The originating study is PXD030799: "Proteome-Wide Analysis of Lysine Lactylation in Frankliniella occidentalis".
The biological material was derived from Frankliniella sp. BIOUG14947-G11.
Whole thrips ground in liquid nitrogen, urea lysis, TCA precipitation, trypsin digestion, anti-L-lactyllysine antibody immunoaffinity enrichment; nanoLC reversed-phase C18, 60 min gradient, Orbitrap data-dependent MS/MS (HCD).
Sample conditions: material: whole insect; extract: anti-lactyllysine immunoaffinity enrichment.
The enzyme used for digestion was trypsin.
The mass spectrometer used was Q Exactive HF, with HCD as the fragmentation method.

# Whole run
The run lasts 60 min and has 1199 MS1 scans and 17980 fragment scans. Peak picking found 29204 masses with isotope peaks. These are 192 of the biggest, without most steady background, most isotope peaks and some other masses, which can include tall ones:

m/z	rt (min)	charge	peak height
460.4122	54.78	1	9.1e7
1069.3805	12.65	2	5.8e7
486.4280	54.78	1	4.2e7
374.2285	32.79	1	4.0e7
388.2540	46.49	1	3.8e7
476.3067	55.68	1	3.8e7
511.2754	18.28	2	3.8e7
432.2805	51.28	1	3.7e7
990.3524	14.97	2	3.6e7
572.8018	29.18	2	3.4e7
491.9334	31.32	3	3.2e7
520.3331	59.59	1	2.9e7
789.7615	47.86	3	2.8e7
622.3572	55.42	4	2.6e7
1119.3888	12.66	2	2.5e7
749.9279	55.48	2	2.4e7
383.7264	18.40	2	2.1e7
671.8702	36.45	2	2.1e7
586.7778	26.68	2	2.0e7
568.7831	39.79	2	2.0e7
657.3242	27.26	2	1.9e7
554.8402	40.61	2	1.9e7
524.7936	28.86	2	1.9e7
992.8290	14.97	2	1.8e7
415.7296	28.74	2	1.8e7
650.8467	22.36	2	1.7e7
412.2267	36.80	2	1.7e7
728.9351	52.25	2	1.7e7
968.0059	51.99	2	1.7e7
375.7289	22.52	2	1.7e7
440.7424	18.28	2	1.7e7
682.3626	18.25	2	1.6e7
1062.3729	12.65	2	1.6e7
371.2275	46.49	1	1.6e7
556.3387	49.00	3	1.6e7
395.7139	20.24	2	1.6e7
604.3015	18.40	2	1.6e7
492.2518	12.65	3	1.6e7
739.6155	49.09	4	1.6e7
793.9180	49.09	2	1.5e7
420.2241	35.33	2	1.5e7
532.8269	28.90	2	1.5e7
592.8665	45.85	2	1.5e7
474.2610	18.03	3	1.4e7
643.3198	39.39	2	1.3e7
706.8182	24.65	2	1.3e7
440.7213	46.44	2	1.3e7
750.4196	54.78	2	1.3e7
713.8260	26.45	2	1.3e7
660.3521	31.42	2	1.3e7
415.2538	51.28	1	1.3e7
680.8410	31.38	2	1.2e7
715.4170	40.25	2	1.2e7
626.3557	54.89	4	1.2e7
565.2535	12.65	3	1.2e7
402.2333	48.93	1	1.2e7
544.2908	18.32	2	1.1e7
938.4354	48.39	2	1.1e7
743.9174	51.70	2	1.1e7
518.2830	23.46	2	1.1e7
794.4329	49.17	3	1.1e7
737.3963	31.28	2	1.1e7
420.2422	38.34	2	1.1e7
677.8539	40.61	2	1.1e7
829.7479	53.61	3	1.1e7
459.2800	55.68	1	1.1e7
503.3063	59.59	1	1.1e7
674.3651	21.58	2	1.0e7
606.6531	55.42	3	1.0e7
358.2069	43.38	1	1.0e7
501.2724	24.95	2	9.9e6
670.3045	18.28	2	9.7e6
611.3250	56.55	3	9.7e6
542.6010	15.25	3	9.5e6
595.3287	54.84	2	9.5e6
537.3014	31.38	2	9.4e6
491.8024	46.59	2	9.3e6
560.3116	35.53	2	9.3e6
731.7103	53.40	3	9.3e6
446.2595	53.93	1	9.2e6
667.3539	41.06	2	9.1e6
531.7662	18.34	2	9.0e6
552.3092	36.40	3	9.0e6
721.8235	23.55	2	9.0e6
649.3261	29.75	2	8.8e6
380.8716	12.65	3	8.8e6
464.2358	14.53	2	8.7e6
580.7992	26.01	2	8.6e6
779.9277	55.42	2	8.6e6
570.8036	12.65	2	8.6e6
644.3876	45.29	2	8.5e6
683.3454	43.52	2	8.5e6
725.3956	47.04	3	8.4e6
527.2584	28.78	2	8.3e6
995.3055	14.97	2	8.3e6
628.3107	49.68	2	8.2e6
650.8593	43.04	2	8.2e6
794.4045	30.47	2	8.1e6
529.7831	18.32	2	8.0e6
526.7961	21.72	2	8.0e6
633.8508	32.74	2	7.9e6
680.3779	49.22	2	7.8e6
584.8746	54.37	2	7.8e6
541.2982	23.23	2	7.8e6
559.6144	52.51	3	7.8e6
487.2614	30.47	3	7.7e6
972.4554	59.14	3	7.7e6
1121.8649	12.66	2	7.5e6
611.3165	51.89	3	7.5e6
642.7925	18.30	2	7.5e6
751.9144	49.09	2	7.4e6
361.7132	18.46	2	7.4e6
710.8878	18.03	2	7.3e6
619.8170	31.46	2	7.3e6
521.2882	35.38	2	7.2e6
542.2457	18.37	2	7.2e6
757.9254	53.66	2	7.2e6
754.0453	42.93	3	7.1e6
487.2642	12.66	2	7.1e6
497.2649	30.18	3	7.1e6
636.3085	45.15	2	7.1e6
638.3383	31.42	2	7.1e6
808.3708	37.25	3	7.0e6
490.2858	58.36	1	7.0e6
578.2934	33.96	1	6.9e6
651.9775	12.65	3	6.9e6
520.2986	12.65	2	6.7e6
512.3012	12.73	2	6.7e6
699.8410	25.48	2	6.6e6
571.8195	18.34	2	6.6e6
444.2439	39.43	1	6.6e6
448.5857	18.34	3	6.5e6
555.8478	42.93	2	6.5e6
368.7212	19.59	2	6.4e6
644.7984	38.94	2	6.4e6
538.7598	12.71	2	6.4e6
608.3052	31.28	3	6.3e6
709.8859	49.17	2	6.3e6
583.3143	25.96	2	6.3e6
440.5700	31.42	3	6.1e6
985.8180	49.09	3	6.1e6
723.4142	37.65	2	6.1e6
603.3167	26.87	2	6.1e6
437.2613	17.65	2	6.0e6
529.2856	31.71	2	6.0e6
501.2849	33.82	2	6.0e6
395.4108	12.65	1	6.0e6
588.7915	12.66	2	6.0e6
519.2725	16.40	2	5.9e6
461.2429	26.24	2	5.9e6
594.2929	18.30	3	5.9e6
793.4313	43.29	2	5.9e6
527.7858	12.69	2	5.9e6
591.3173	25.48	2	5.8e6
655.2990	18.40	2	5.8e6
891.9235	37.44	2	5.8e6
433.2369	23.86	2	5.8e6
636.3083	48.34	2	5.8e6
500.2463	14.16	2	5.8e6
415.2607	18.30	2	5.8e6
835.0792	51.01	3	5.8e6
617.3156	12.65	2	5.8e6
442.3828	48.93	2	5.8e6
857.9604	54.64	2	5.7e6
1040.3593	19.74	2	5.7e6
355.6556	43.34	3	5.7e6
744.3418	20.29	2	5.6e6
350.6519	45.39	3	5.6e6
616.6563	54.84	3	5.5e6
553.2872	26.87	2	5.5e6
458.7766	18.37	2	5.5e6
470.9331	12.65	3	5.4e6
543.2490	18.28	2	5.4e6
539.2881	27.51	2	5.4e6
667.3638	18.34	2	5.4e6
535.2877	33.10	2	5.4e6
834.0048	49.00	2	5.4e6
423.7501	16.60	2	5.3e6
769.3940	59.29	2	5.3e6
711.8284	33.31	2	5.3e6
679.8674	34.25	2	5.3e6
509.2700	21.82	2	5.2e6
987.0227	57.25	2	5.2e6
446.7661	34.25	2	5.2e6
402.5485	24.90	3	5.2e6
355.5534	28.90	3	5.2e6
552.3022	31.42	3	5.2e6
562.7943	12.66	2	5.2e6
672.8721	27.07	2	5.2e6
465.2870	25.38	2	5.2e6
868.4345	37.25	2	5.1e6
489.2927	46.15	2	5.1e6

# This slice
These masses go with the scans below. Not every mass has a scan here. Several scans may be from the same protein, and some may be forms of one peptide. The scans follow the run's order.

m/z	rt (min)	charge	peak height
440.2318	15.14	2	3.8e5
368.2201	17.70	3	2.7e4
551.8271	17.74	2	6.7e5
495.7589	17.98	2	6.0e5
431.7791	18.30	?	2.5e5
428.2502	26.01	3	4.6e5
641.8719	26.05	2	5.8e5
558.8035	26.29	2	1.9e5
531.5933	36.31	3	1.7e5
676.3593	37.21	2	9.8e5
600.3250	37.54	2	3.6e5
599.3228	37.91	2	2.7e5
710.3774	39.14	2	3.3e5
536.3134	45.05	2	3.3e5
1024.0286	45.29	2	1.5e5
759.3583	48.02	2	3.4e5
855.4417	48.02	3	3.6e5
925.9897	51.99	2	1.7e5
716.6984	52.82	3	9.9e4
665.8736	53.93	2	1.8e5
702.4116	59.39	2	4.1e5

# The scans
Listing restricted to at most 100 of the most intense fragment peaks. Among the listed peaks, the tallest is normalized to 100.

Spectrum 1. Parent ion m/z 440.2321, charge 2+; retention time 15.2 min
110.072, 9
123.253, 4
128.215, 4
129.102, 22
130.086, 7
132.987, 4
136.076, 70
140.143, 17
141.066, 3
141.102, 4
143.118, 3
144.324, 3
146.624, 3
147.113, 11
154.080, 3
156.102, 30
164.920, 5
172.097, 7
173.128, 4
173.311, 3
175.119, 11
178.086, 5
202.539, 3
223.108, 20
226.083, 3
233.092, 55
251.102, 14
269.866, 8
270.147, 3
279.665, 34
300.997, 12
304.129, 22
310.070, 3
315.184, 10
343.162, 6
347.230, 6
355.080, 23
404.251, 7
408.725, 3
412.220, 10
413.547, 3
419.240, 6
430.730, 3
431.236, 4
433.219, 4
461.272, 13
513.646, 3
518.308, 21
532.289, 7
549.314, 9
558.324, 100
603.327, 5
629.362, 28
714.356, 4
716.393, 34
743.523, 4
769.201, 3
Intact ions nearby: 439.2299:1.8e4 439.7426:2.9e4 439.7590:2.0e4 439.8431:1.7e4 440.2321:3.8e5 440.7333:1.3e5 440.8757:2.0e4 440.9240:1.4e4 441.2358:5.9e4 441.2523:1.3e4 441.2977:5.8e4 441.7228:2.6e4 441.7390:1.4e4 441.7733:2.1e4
Top hit: YSAPGGK[Lactyl]K
Confidence in the match: fairly high
From: Apolipophorins (LOC113210405, A0A9C6UD72, Frankliniella occidentalis)
Peak assignments: 129.102: y1-H2O, 130.086: y1-NH3, 136.076: imm(Y), 147.113: y1, 223.108: a2, 233.092: b2-H2O, 251.102: b2, 279.665: y5^2, 304.129: b3-H2O, 315.184: y6^2, 347.230: y2, 404.251: y3, 412.220: int PGGK[Lactyl], 461.272: y4, 558.324: y5, 629.362: y6, 716.393: y7

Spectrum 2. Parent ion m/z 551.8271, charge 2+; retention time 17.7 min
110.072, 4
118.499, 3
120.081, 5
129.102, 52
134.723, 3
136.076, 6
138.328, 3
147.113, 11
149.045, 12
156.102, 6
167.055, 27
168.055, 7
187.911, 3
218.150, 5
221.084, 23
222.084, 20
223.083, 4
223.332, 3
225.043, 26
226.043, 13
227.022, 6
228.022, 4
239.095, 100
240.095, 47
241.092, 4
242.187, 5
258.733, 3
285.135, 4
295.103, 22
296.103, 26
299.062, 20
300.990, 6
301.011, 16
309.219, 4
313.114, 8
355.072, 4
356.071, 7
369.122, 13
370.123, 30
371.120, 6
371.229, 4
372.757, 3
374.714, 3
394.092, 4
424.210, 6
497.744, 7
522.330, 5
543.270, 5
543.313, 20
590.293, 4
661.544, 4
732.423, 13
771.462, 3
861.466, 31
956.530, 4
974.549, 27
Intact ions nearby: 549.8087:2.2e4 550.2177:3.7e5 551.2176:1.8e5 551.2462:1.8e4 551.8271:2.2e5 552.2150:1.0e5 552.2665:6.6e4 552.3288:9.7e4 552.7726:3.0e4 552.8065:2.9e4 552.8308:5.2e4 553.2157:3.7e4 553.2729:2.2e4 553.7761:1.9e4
Top hit: KLESK[Lactyl]LNAK
Confidence in the match: fairly high
From: Apolipophorins (LOC113210405, A0A9C6UD72, Frankliniella occidentalis)
Peak assignments: 129.102: y1-H2O, 147.113: y1, 218.150: y2, 242.187: b2, 371.229: b3, 543.313: parent-NH3^2, 732.423: y6, 771.462: b6, 861.466: y7, 956.530: b8, 974.549: y8

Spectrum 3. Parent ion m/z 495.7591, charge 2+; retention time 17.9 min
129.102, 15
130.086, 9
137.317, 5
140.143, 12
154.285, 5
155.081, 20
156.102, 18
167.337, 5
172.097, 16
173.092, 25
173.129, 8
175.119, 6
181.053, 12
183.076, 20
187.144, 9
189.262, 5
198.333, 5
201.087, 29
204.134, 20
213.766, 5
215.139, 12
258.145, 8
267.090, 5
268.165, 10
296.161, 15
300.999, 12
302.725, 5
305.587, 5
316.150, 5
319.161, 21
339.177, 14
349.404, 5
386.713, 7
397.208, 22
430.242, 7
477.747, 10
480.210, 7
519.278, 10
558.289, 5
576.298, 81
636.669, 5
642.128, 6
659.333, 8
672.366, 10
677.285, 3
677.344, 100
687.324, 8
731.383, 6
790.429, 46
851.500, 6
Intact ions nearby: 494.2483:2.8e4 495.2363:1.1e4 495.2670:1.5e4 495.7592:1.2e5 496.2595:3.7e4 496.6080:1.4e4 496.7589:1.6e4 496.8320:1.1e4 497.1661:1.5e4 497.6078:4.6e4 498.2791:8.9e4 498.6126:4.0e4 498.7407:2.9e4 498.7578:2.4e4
Top hit: EALTGK[Lactyl]DGK
Confidence in the match: fairly high
From: Apolipophorins (LOC113210405, A0A9C6UD72, Frankliniella occidentalis)
Peak assignments: 129.102: y1-H2O, 130.086: y1-NH3, 173.092: a2, 183.076: b2-H2O, 187.144: int LT-CO, 201.087: b2, 204.134: y2, 215.139: int LT, 258.145: int GK[Lactyl], 296.161: b3-H2O, 316.150: int K[Lactyl]D, 319.161: y3, 339.177: y6^2, 386.713: y7-H2O^2, 397.208: b4-H2O, 519.278: y4, 558.289: y5-H2O, 576.298: y5, 659.333: y6-H2O, 677.344: y6, 790.429: y7

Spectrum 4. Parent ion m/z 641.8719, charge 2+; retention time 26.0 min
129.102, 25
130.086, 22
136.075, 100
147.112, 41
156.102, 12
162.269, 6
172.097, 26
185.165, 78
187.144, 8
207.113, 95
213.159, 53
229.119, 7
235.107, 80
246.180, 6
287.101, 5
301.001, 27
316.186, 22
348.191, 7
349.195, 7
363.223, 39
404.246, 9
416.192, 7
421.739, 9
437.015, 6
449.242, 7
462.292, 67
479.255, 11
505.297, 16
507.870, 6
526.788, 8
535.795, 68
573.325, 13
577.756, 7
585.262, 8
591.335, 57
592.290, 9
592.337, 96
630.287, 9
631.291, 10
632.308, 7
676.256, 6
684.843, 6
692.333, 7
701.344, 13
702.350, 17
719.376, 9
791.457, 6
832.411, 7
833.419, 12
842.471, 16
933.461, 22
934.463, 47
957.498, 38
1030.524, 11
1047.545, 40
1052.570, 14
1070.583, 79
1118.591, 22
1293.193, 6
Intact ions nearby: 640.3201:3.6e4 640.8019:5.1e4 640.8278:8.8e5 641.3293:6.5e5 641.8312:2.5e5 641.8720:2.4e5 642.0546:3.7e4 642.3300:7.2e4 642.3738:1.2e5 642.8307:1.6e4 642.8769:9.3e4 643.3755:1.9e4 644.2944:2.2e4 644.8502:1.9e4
Top hit: VILDK[Lactyl]HTGTVK
Confidence in the match: fairly high
From: Apolipophorins (LOC113210405, A0A9C6UD72, Frankliniella occidentalis)
Peak assignments: 129.102: y1-H2O, 130.086: y1-NH3, 147.112: y1, 185.165: a2, 213.159: b2, 246.180: y2, 404.246: y4, 421.739: y7^2, 479.255: y8^2, 505.297: y5, 526.788: y9-H2O^2, 535.795: y9^2, 592.337: y10^2, 842.471: y7, 957.498: y8, 1052.570: y9-H2O, 1070.583: y9

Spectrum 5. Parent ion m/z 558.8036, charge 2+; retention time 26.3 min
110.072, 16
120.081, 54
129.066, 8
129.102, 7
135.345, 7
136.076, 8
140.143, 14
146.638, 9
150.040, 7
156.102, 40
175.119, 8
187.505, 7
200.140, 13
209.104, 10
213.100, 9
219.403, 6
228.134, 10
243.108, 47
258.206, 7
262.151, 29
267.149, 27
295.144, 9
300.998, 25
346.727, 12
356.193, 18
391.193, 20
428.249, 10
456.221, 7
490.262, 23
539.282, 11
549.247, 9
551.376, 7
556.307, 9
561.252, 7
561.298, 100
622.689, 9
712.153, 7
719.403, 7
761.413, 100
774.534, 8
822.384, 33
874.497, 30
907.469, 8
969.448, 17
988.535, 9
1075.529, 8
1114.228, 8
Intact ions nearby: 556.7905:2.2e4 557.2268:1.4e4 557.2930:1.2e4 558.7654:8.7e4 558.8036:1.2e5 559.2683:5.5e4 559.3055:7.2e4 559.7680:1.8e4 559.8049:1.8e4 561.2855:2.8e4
Top hit: GANLK[Lactyl]AVESR
Confidence in the match: fairly high
From: Apolipophorins (LOC113210405, A0A9C6UD72, Frankliniella occidentalis)
Peak assignments: 129.066: b2, 175.119: y1, 200.140: int NL-CO, 228.134: int NL, 243.108: b3, 262.151: y2, 356.193: b4, 391.193: y3, 428.249: int NLK[Lactyl], 490.262: y4, 539.282: b5-NH3, 556.307: b5, 561.298: y5, 761.413: y6, 874.497: y7, 988.535: y8

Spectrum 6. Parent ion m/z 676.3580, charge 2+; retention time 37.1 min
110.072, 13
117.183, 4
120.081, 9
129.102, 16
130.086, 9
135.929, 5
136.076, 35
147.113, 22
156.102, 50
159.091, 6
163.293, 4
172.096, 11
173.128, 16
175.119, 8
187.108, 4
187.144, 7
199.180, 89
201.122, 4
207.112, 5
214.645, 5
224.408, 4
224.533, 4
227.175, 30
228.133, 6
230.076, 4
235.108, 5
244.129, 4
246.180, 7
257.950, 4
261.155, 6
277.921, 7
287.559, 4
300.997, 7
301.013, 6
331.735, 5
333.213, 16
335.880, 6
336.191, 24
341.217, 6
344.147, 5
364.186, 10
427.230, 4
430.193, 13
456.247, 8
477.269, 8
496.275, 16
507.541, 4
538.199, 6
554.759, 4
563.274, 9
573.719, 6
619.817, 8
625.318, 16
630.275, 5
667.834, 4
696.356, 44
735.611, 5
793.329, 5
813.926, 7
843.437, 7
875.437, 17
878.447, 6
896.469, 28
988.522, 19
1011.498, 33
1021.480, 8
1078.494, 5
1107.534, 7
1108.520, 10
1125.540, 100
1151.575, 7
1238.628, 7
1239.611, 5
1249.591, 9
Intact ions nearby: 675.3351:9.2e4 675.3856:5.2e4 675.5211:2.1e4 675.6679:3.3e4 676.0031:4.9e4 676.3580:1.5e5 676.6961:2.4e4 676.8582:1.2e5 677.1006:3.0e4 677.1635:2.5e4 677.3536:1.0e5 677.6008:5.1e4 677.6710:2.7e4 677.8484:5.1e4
Top hit: LLNDK[Lactyl]AEYSVK
Confidence in the match: fairly high
From: Apolipophorins (LOC113210405, A0A9C6UD72, Frankliniella occidentalis)
Peak assignments: 129.102: y1-H2O, 130.086: y1-NH3, 136.076: imm(Y), 147.113: y1, 187.108: int SV, 199.180: a2, 227.175: b2, 228.133: int LN, 230.076: int ND, 246.180: y2, 333.213: y3, 341.217: b3, 430.193: int NDK[Lactyl], 456.247: b4, 496.275: y4, 554.759: y9-NH3^2, 563.274: y9^2, 619.817: y10^2, 625.318: y5, 696.356: y6, 896.469: y7, 1011.498: y8, 1107.534: y9-H2O, 1108.520: y9-NH3, 1125.540: y9, 1238.628: y10

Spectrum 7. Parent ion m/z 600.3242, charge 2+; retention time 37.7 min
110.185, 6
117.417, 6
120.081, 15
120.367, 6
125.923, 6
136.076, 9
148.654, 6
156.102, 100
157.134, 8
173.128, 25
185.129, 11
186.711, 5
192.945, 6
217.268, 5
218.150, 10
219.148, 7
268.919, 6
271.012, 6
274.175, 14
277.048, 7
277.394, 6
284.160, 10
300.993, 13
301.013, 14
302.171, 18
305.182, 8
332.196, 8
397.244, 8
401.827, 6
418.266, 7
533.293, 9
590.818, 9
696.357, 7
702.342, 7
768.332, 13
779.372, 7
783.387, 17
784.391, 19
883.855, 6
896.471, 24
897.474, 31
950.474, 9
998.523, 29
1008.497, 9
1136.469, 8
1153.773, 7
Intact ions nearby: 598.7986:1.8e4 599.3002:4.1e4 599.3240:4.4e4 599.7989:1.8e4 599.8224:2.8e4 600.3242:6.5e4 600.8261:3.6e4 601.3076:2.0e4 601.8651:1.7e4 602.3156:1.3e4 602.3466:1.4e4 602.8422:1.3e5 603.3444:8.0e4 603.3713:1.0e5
Top hit: K[Lactyl]TLSYDLSAK picked at isotope +2
Confidence in the match: fairly high
From: Apolipophorins (LOC113210405, A0A9C6UD72, Frankliniella occidentalis)
Peak assignments: 136.076: imm(Y), 173.128: a1, 218.150: y2, 274.175: a2, 284.160: b2-H2O, 302.171: b2, 305.182: y3, 397.244: b3-H2O, 418.266: y4, 533.293: y5, 696.357: y6, 783.387: y7, 784.391: y7 iso1, 896.471: y8, 897.474: y8 iso1

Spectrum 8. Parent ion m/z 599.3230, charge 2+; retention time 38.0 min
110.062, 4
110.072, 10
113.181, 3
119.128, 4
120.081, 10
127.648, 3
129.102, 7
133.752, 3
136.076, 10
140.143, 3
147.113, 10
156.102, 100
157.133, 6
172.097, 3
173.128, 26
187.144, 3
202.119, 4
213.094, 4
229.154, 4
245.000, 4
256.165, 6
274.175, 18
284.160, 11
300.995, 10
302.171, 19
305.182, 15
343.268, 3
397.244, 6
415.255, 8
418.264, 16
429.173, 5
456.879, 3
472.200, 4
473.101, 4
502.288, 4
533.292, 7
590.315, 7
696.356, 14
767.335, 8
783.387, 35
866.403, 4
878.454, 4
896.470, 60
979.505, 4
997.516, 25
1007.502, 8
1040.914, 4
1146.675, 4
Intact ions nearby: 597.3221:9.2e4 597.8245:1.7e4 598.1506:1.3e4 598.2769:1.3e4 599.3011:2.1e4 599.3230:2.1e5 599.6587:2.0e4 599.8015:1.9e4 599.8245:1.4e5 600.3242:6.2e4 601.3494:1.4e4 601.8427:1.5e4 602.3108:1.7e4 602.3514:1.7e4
Top hit: K[Lactyl]TLSYDLSAK
Confidence in the match: fairly high
From: Apolipophorins (LOC113210405, A0A9C6UD72, Frankliniella occidentalis)
Peak assignments: 129.102: y1-H2O, 136.076: imm(Y), 147.113: y1, 173.128: a1, 274.175: a2, 284.160: b2-H2O, 302.171: b2, 305.182: y3, 397.244: b3-H2O, 415.255: b3, 418.264: y4, 502.288: b4, 533.292: y5, 590.315: parent-H2O^2, 696.356: y6, 783.387: y7, 878.454: y8-H2O, 896.470: y8, 979.505: y9-H2O, 997.516: y9

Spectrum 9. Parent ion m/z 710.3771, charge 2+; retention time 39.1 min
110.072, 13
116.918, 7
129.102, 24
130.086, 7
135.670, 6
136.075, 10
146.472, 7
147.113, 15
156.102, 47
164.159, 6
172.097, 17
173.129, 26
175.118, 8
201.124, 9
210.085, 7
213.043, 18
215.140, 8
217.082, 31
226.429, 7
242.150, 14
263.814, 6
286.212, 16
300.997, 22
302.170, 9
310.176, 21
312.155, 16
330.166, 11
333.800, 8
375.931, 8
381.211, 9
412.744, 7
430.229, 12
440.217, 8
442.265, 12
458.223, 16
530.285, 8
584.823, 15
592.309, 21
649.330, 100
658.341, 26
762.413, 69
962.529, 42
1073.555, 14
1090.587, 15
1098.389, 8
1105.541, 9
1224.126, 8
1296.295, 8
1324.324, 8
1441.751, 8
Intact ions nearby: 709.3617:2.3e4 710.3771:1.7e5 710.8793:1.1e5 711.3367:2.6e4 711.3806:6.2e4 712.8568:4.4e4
Top hit: TDLQK[Lactyl]LGPNAYK
Confidence in the match: fairly high
From: Apolipophorins (LOC113210405, A0A9C6UD72, Frankliniella occidentalis)
Peak assignments: 129.102: y1-H2O, 130.086: y1-NH3, 136.075: imm(Y), 147.113: y1, 217.082: b2, 242.150: int LQ, 302.170: a3, 310.176: y2, 312.155: b3-H2O, 330.166: b3, 381.211: y3, 430.229: a4, 440.217: b4-H2O, 442.265: int LQK[Lactyl], 458.223: b4, 592.309: y5, 649.330: y6, 658.341: b5, 762.413: y7, 962.529: y8, 1073.555: y9-NH3, 1090.587: y9

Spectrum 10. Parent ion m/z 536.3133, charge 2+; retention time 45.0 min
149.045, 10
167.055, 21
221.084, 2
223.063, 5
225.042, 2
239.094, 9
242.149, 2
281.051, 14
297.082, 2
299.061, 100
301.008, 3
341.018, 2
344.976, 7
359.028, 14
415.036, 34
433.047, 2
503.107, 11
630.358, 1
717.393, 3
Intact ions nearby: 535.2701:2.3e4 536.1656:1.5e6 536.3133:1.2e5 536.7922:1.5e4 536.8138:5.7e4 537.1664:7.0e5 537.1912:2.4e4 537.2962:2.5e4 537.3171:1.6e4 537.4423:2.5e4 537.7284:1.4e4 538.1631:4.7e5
Top hit: GALISPWK[Lactyl]K
Confidence in the match: very low
From: Apolipophorins (LOC113210405, A0A9C6UD72, Frankliniella occidentalis), if the peptide is right
Peak assignments: 242.149: b3, 630.358: y4, 717.393: y5

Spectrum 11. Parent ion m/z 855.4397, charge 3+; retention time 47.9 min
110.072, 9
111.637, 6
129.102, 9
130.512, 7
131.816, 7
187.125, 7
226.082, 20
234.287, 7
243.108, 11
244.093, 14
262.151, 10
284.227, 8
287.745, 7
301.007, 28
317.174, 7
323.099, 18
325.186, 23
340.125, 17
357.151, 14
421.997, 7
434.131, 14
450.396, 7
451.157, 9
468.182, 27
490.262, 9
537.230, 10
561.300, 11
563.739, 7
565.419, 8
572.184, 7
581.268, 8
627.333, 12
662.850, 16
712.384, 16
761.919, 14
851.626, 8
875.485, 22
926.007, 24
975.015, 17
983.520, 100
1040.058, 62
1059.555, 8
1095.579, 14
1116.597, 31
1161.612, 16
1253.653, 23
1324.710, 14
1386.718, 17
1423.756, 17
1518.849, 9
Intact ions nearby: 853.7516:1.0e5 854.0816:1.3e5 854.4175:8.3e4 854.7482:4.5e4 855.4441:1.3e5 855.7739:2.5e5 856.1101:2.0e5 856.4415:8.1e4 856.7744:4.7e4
Relative to scan 5, the neutral mass is about 1447.70 Da heavier. The peaks in common include that scan's y2, y4 and y5.
Top hit: ENNQIDTNLVVAHGANLK[Lactyl]AVESR
Confidence in the match: medium
From: Apolipophorins (LOC113210405, A0A9C6UD72, Frankliniella occidentalis), if the peptide is right
Peak assignments: 110.072: imm(H), 226.082: b2-H2O, 243.108: int NQ, 244.093: b2, 262.151: y2, 340.125: b3-H2O, 357.151: int NNQ, 468.182: b4-H2O, 490.262: y4, 561.300: y5, 581.268: b5-H2O, 627.333: y11^2, 662.850: y12^2, 712.384: y13^2, 761.919: y14^2, 875.485: y16^2, 926.007: y17^2, 975.015: y18-NH3^2, 983.520: y18^2, 1040.058: y19^2, 1095.579: y20-NH3^2, 1116.597: y10, 1253.653: y11, 1423.756: y13

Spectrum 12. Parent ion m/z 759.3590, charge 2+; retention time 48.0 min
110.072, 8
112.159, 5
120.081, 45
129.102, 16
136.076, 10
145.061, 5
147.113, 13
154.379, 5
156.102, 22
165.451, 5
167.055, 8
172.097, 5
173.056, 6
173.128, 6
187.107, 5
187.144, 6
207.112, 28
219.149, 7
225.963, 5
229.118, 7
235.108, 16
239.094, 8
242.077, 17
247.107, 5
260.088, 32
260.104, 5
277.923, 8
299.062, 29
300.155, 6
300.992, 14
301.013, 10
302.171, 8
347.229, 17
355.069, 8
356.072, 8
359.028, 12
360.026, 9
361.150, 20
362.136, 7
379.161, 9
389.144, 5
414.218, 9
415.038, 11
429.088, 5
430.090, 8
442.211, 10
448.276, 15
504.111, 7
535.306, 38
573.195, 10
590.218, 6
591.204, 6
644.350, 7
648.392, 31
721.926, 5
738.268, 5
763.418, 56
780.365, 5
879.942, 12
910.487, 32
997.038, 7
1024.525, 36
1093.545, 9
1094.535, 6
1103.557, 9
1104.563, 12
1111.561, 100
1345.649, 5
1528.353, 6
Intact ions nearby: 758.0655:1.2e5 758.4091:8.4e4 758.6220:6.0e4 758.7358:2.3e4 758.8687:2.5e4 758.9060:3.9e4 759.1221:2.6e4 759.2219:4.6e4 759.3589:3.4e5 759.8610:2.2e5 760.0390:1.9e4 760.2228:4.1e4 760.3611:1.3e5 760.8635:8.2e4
Top hit: GDSFSNFDLSTK[Lactyl]K
Confidence in the match: fairly high
From: Apolipophorins (LOC113210405, A0A9C6UD72, Frankliniella occidentalis)
Peak assignments: 120.081: imm(F), 129.102: y1-H2O, 145.061: a2, 147.113: y1, 173.056: b2, 207.112: int SF-CO, 229.118: int DL, 235.108: int SF, 242.077: b3-H2O, 260.088: b3, 302.171: int TK[Lactyl], 347.229: y2, 389.144: b4-H2O, 448.276: y3, 535.306: y4, 590.218: b6-H2O, 591.204: b6-NH3, 648.392: y5, 738.268: b7-NH3, 763.418: y6, 910.487: y7, 1024.525: y8, 1093.545: y9-H2O, 1094.535: y9-NH3, 1111.561: y9, 1345.649: y11

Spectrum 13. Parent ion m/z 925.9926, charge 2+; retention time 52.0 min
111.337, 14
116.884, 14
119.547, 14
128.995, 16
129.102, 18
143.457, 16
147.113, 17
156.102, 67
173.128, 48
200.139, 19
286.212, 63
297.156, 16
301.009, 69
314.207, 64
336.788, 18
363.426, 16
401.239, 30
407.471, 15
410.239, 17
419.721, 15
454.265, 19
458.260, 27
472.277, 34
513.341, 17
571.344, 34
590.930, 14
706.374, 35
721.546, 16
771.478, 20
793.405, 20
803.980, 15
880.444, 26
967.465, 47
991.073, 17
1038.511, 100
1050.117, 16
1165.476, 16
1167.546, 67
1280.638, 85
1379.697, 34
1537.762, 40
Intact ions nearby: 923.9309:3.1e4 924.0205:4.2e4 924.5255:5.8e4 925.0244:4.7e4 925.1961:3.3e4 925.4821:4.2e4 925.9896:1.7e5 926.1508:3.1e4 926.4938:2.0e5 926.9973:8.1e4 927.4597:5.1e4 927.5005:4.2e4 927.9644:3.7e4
Top hit: K[Lactyl]LSAVLEASSSPDYAIK
Confidence in the match: fairly high
From: Apolipophorins (LOC113210405, A0A9C6UD72, Frankliniella occidentalis)
Peak assignments: 129.102: y1-H2O, 147.113: y1, 173.128: a1, 286.212: a2, 314.207: b2, 401.239: b3, 454.265: b4-H2O, 472.277: b4, 571.344: b5, 706.374: y6, 793.405: y7, 880.444: y8, 967.465: y9, 1038.511: y10, 1167.546: y11, 1280.638: y12, 1379.697: y13, 1537.762: y15

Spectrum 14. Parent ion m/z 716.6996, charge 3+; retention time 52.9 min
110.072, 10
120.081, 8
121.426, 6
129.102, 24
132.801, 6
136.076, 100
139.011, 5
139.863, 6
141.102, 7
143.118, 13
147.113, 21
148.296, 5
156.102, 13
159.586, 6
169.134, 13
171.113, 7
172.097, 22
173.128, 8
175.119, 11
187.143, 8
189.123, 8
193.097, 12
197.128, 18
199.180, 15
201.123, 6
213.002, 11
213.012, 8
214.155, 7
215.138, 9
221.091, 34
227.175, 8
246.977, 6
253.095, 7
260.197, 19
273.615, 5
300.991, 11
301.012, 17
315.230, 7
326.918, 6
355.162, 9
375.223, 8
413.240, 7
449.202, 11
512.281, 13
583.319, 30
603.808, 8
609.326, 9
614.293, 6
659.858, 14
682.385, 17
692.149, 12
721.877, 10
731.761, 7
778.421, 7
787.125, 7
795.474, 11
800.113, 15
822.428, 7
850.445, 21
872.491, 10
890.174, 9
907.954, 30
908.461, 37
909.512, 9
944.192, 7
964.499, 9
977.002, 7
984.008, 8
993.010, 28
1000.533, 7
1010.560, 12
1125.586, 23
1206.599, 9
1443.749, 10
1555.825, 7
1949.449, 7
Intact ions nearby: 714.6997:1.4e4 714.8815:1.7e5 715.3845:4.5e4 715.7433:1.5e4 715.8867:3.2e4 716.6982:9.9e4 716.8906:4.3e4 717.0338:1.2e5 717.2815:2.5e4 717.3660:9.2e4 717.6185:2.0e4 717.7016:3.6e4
Top hit: YGLDGSITK[hydroxyisobutyryl]DTNLVAHDLK picked at isotope +2
Confidence in the match: fairly high
From: Apolipophorins (LOC113210405, A0A9C6UD72, Frankliniella occidentalis)
Peak assignments: 110.072: imm(H), 129.102: y1-H2O, 136.076: imm(Y), 147.113: y1, 193.097: a2, 221.091: b2, 260.197: y2, 375.223: y3, 449.202: b4, 512.281: y4, 583.319: y5, 682.385: y6, 795.474: y7, 909.512: y8, 1010.560: y9, 1125.586: y10

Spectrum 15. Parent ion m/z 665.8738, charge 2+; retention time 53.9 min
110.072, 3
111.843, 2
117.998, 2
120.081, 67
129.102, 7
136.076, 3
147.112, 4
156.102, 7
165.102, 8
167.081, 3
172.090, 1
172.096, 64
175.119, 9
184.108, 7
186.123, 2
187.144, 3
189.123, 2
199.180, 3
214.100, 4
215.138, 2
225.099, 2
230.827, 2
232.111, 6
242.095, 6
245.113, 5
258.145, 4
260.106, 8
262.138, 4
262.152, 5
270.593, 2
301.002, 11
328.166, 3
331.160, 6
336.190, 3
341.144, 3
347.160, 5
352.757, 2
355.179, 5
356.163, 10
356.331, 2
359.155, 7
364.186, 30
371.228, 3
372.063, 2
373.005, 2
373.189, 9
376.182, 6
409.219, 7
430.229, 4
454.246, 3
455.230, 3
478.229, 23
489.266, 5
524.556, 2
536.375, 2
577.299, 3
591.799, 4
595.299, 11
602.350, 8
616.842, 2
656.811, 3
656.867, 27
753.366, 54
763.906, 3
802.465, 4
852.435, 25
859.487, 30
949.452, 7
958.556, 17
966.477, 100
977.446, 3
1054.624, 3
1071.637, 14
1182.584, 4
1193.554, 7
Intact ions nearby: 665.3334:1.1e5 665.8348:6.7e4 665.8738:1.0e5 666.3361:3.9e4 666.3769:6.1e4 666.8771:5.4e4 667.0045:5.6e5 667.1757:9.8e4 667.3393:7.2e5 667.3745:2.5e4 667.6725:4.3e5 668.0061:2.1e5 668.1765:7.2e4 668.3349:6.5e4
Top hit: QMLVGK[Lactyl]LLNDK
Confidence in the match: fairly high
From: Apolipophorins (LOC113210405, A0A9C6UD72, Frankliniella occidentalis)
Peak assignments: 129.102: y1-H2O, 147.112: y1, 232.111: a2, 242.095: b2-H2O, 245.113: y2-NH3, 260.106: b2, 262.138: y2, 355.179: b3-H2O, 356.163: b3-NH3, 359.155: y3-NH3, 371.228: int GK[Lactyl]L, 373.189: b3, 376.182: y3, 454.246: b4-H2O, 455.230: b4-NH3, 489.266: y4, 602.350: y5, 656.867: parent-H2O^2, 802.465: y6, 859.487: y7, 958.556: y8, 1071.637: y9

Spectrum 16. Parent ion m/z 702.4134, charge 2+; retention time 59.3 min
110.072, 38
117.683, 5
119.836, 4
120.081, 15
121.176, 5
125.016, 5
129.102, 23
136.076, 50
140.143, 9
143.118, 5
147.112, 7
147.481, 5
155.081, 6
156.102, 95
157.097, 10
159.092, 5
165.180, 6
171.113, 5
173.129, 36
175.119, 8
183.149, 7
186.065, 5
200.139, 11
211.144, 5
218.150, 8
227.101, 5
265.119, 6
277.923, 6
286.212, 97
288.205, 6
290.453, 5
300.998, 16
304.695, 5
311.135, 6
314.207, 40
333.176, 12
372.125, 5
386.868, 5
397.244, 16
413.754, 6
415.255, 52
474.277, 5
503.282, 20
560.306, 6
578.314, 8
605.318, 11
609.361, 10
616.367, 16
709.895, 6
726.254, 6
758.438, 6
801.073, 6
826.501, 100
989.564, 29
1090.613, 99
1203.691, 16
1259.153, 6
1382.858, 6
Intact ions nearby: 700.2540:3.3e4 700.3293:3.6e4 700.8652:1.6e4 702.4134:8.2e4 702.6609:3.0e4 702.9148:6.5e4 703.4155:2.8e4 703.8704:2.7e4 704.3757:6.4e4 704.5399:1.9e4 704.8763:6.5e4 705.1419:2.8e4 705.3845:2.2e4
Top hit: K[Lactyl]LTYPLLGIDAK
Confidence in the match: medium
From: Apolipophorins (LOC113210405, A0A9C6UD72, Frankliniella occidentalis), if the peptide is right
Peak assignments: 129.102: y1-H2O, 136.076: imm(Y), 143.118: int LG-CO, 147.112: y1, 171.113: int LG, 173.129: a1, 183.149: int PL-CO, 200.139: y2-H2O, 211.144: int PL, 218.150: y2, 265.119: int TY, 286.212: a2, 314.207: b2, 333.176: y3, 397.244: b3-H2O, 413.754: y8^2, 415.255: b3, 503.282: y5, 560.306: b4-H2O, 578.314: b4, 609.361: int PLLGID, 616.367: y6, 826.501: y8, 989.564: y9, 1090.613: y10, 1203.691: y11

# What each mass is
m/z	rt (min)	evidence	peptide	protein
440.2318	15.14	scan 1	YSAPGGK[Lactyl]K	Apolipophorins (A0A9C6UD72)
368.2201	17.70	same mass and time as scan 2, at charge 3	KLESK[Lactyl]LNAK	Apolipophorins (A0A9C6UD72)
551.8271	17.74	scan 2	KLESK[Lactyl]LNAK	Apolipophorins (A0A9C6UD72)
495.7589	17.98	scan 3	EALTGK[Lactyl]DGK	Apolipophorins (A0A9C6UD72)
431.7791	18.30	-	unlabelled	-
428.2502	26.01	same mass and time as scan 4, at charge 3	VILDK[Lactyl]HTGTVK	Apolipophorins (A0A9C6UD72)
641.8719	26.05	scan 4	VILDK[Lactyl]HTGTVK	Apolipophorins (A0A9C6UD72)
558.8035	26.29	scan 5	GANLK[Lactyl]AVESR	Apolipophorins (A0A9C6UD72)
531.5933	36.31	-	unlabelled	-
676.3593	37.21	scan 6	LLNDK[Lactyl]AEYSVK	Apolipophorins (A0A9C6UD72)
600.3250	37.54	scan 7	K[Lactyl]TLSYDLSAK picked at isotope +2	Apolipophorins (A0A9C6UD72)
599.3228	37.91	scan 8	K[Lactyl]TLSYDLSAK	Apolipophorins (A0A9C6UD72)
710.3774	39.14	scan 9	TDLQK[Lactyl]LGPNAYK	Apolipophorins (A0A9C6UD72)
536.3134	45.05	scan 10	GALISPWK[Lactyl]K (only a guess)	Apolipophorins (A0A9C6UD72), if the peptide is right
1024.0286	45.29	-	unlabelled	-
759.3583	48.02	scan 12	GDSFSNFDLSTK[Lactyl]K	Apolipophorins (A0A9C6UD72)
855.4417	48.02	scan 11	ENNQIDTNLVVAHGANLK[Lactyl]AVESR (uncertain)	Apolipophorins (A0A9C6UD72), if the peptide is right
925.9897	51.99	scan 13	K[Lactyl]LSAVLEASSSPDYAIK	Apolipophorins (A0A9C6UD72)
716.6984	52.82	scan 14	YGLDGSITK[hydroxyisobutyryl]DTNLVAHDLK picked at isotope +2	Apolipophorins (A0A9C6UD72)
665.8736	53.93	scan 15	QMLVGK[Lactyl]LLNDK	Apolipophorins (A0A9C6UD72)
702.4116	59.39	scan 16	K[Lactyl]LTYPLLGIDAK (uncertain)	Apolipophorins (A0A9C6UD72), if the peptide is right

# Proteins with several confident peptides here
- Scans 1, 2, 3, 4, 5, 6, 7, 8, 9, 12, 13, 14 and 15: 12 peptides of Apolipophorins (LOC113210405, A0A9C6UD72, Frankliniella occidentalis). These scans cover residues 1028-1044, 1067-1083, 1103-1119, 1155-1196, 1233-1242, 1253-1265, 1285-1294 and 1299-1307 of its 3418 residues. Scans 10, 11 and 16 may belong here too.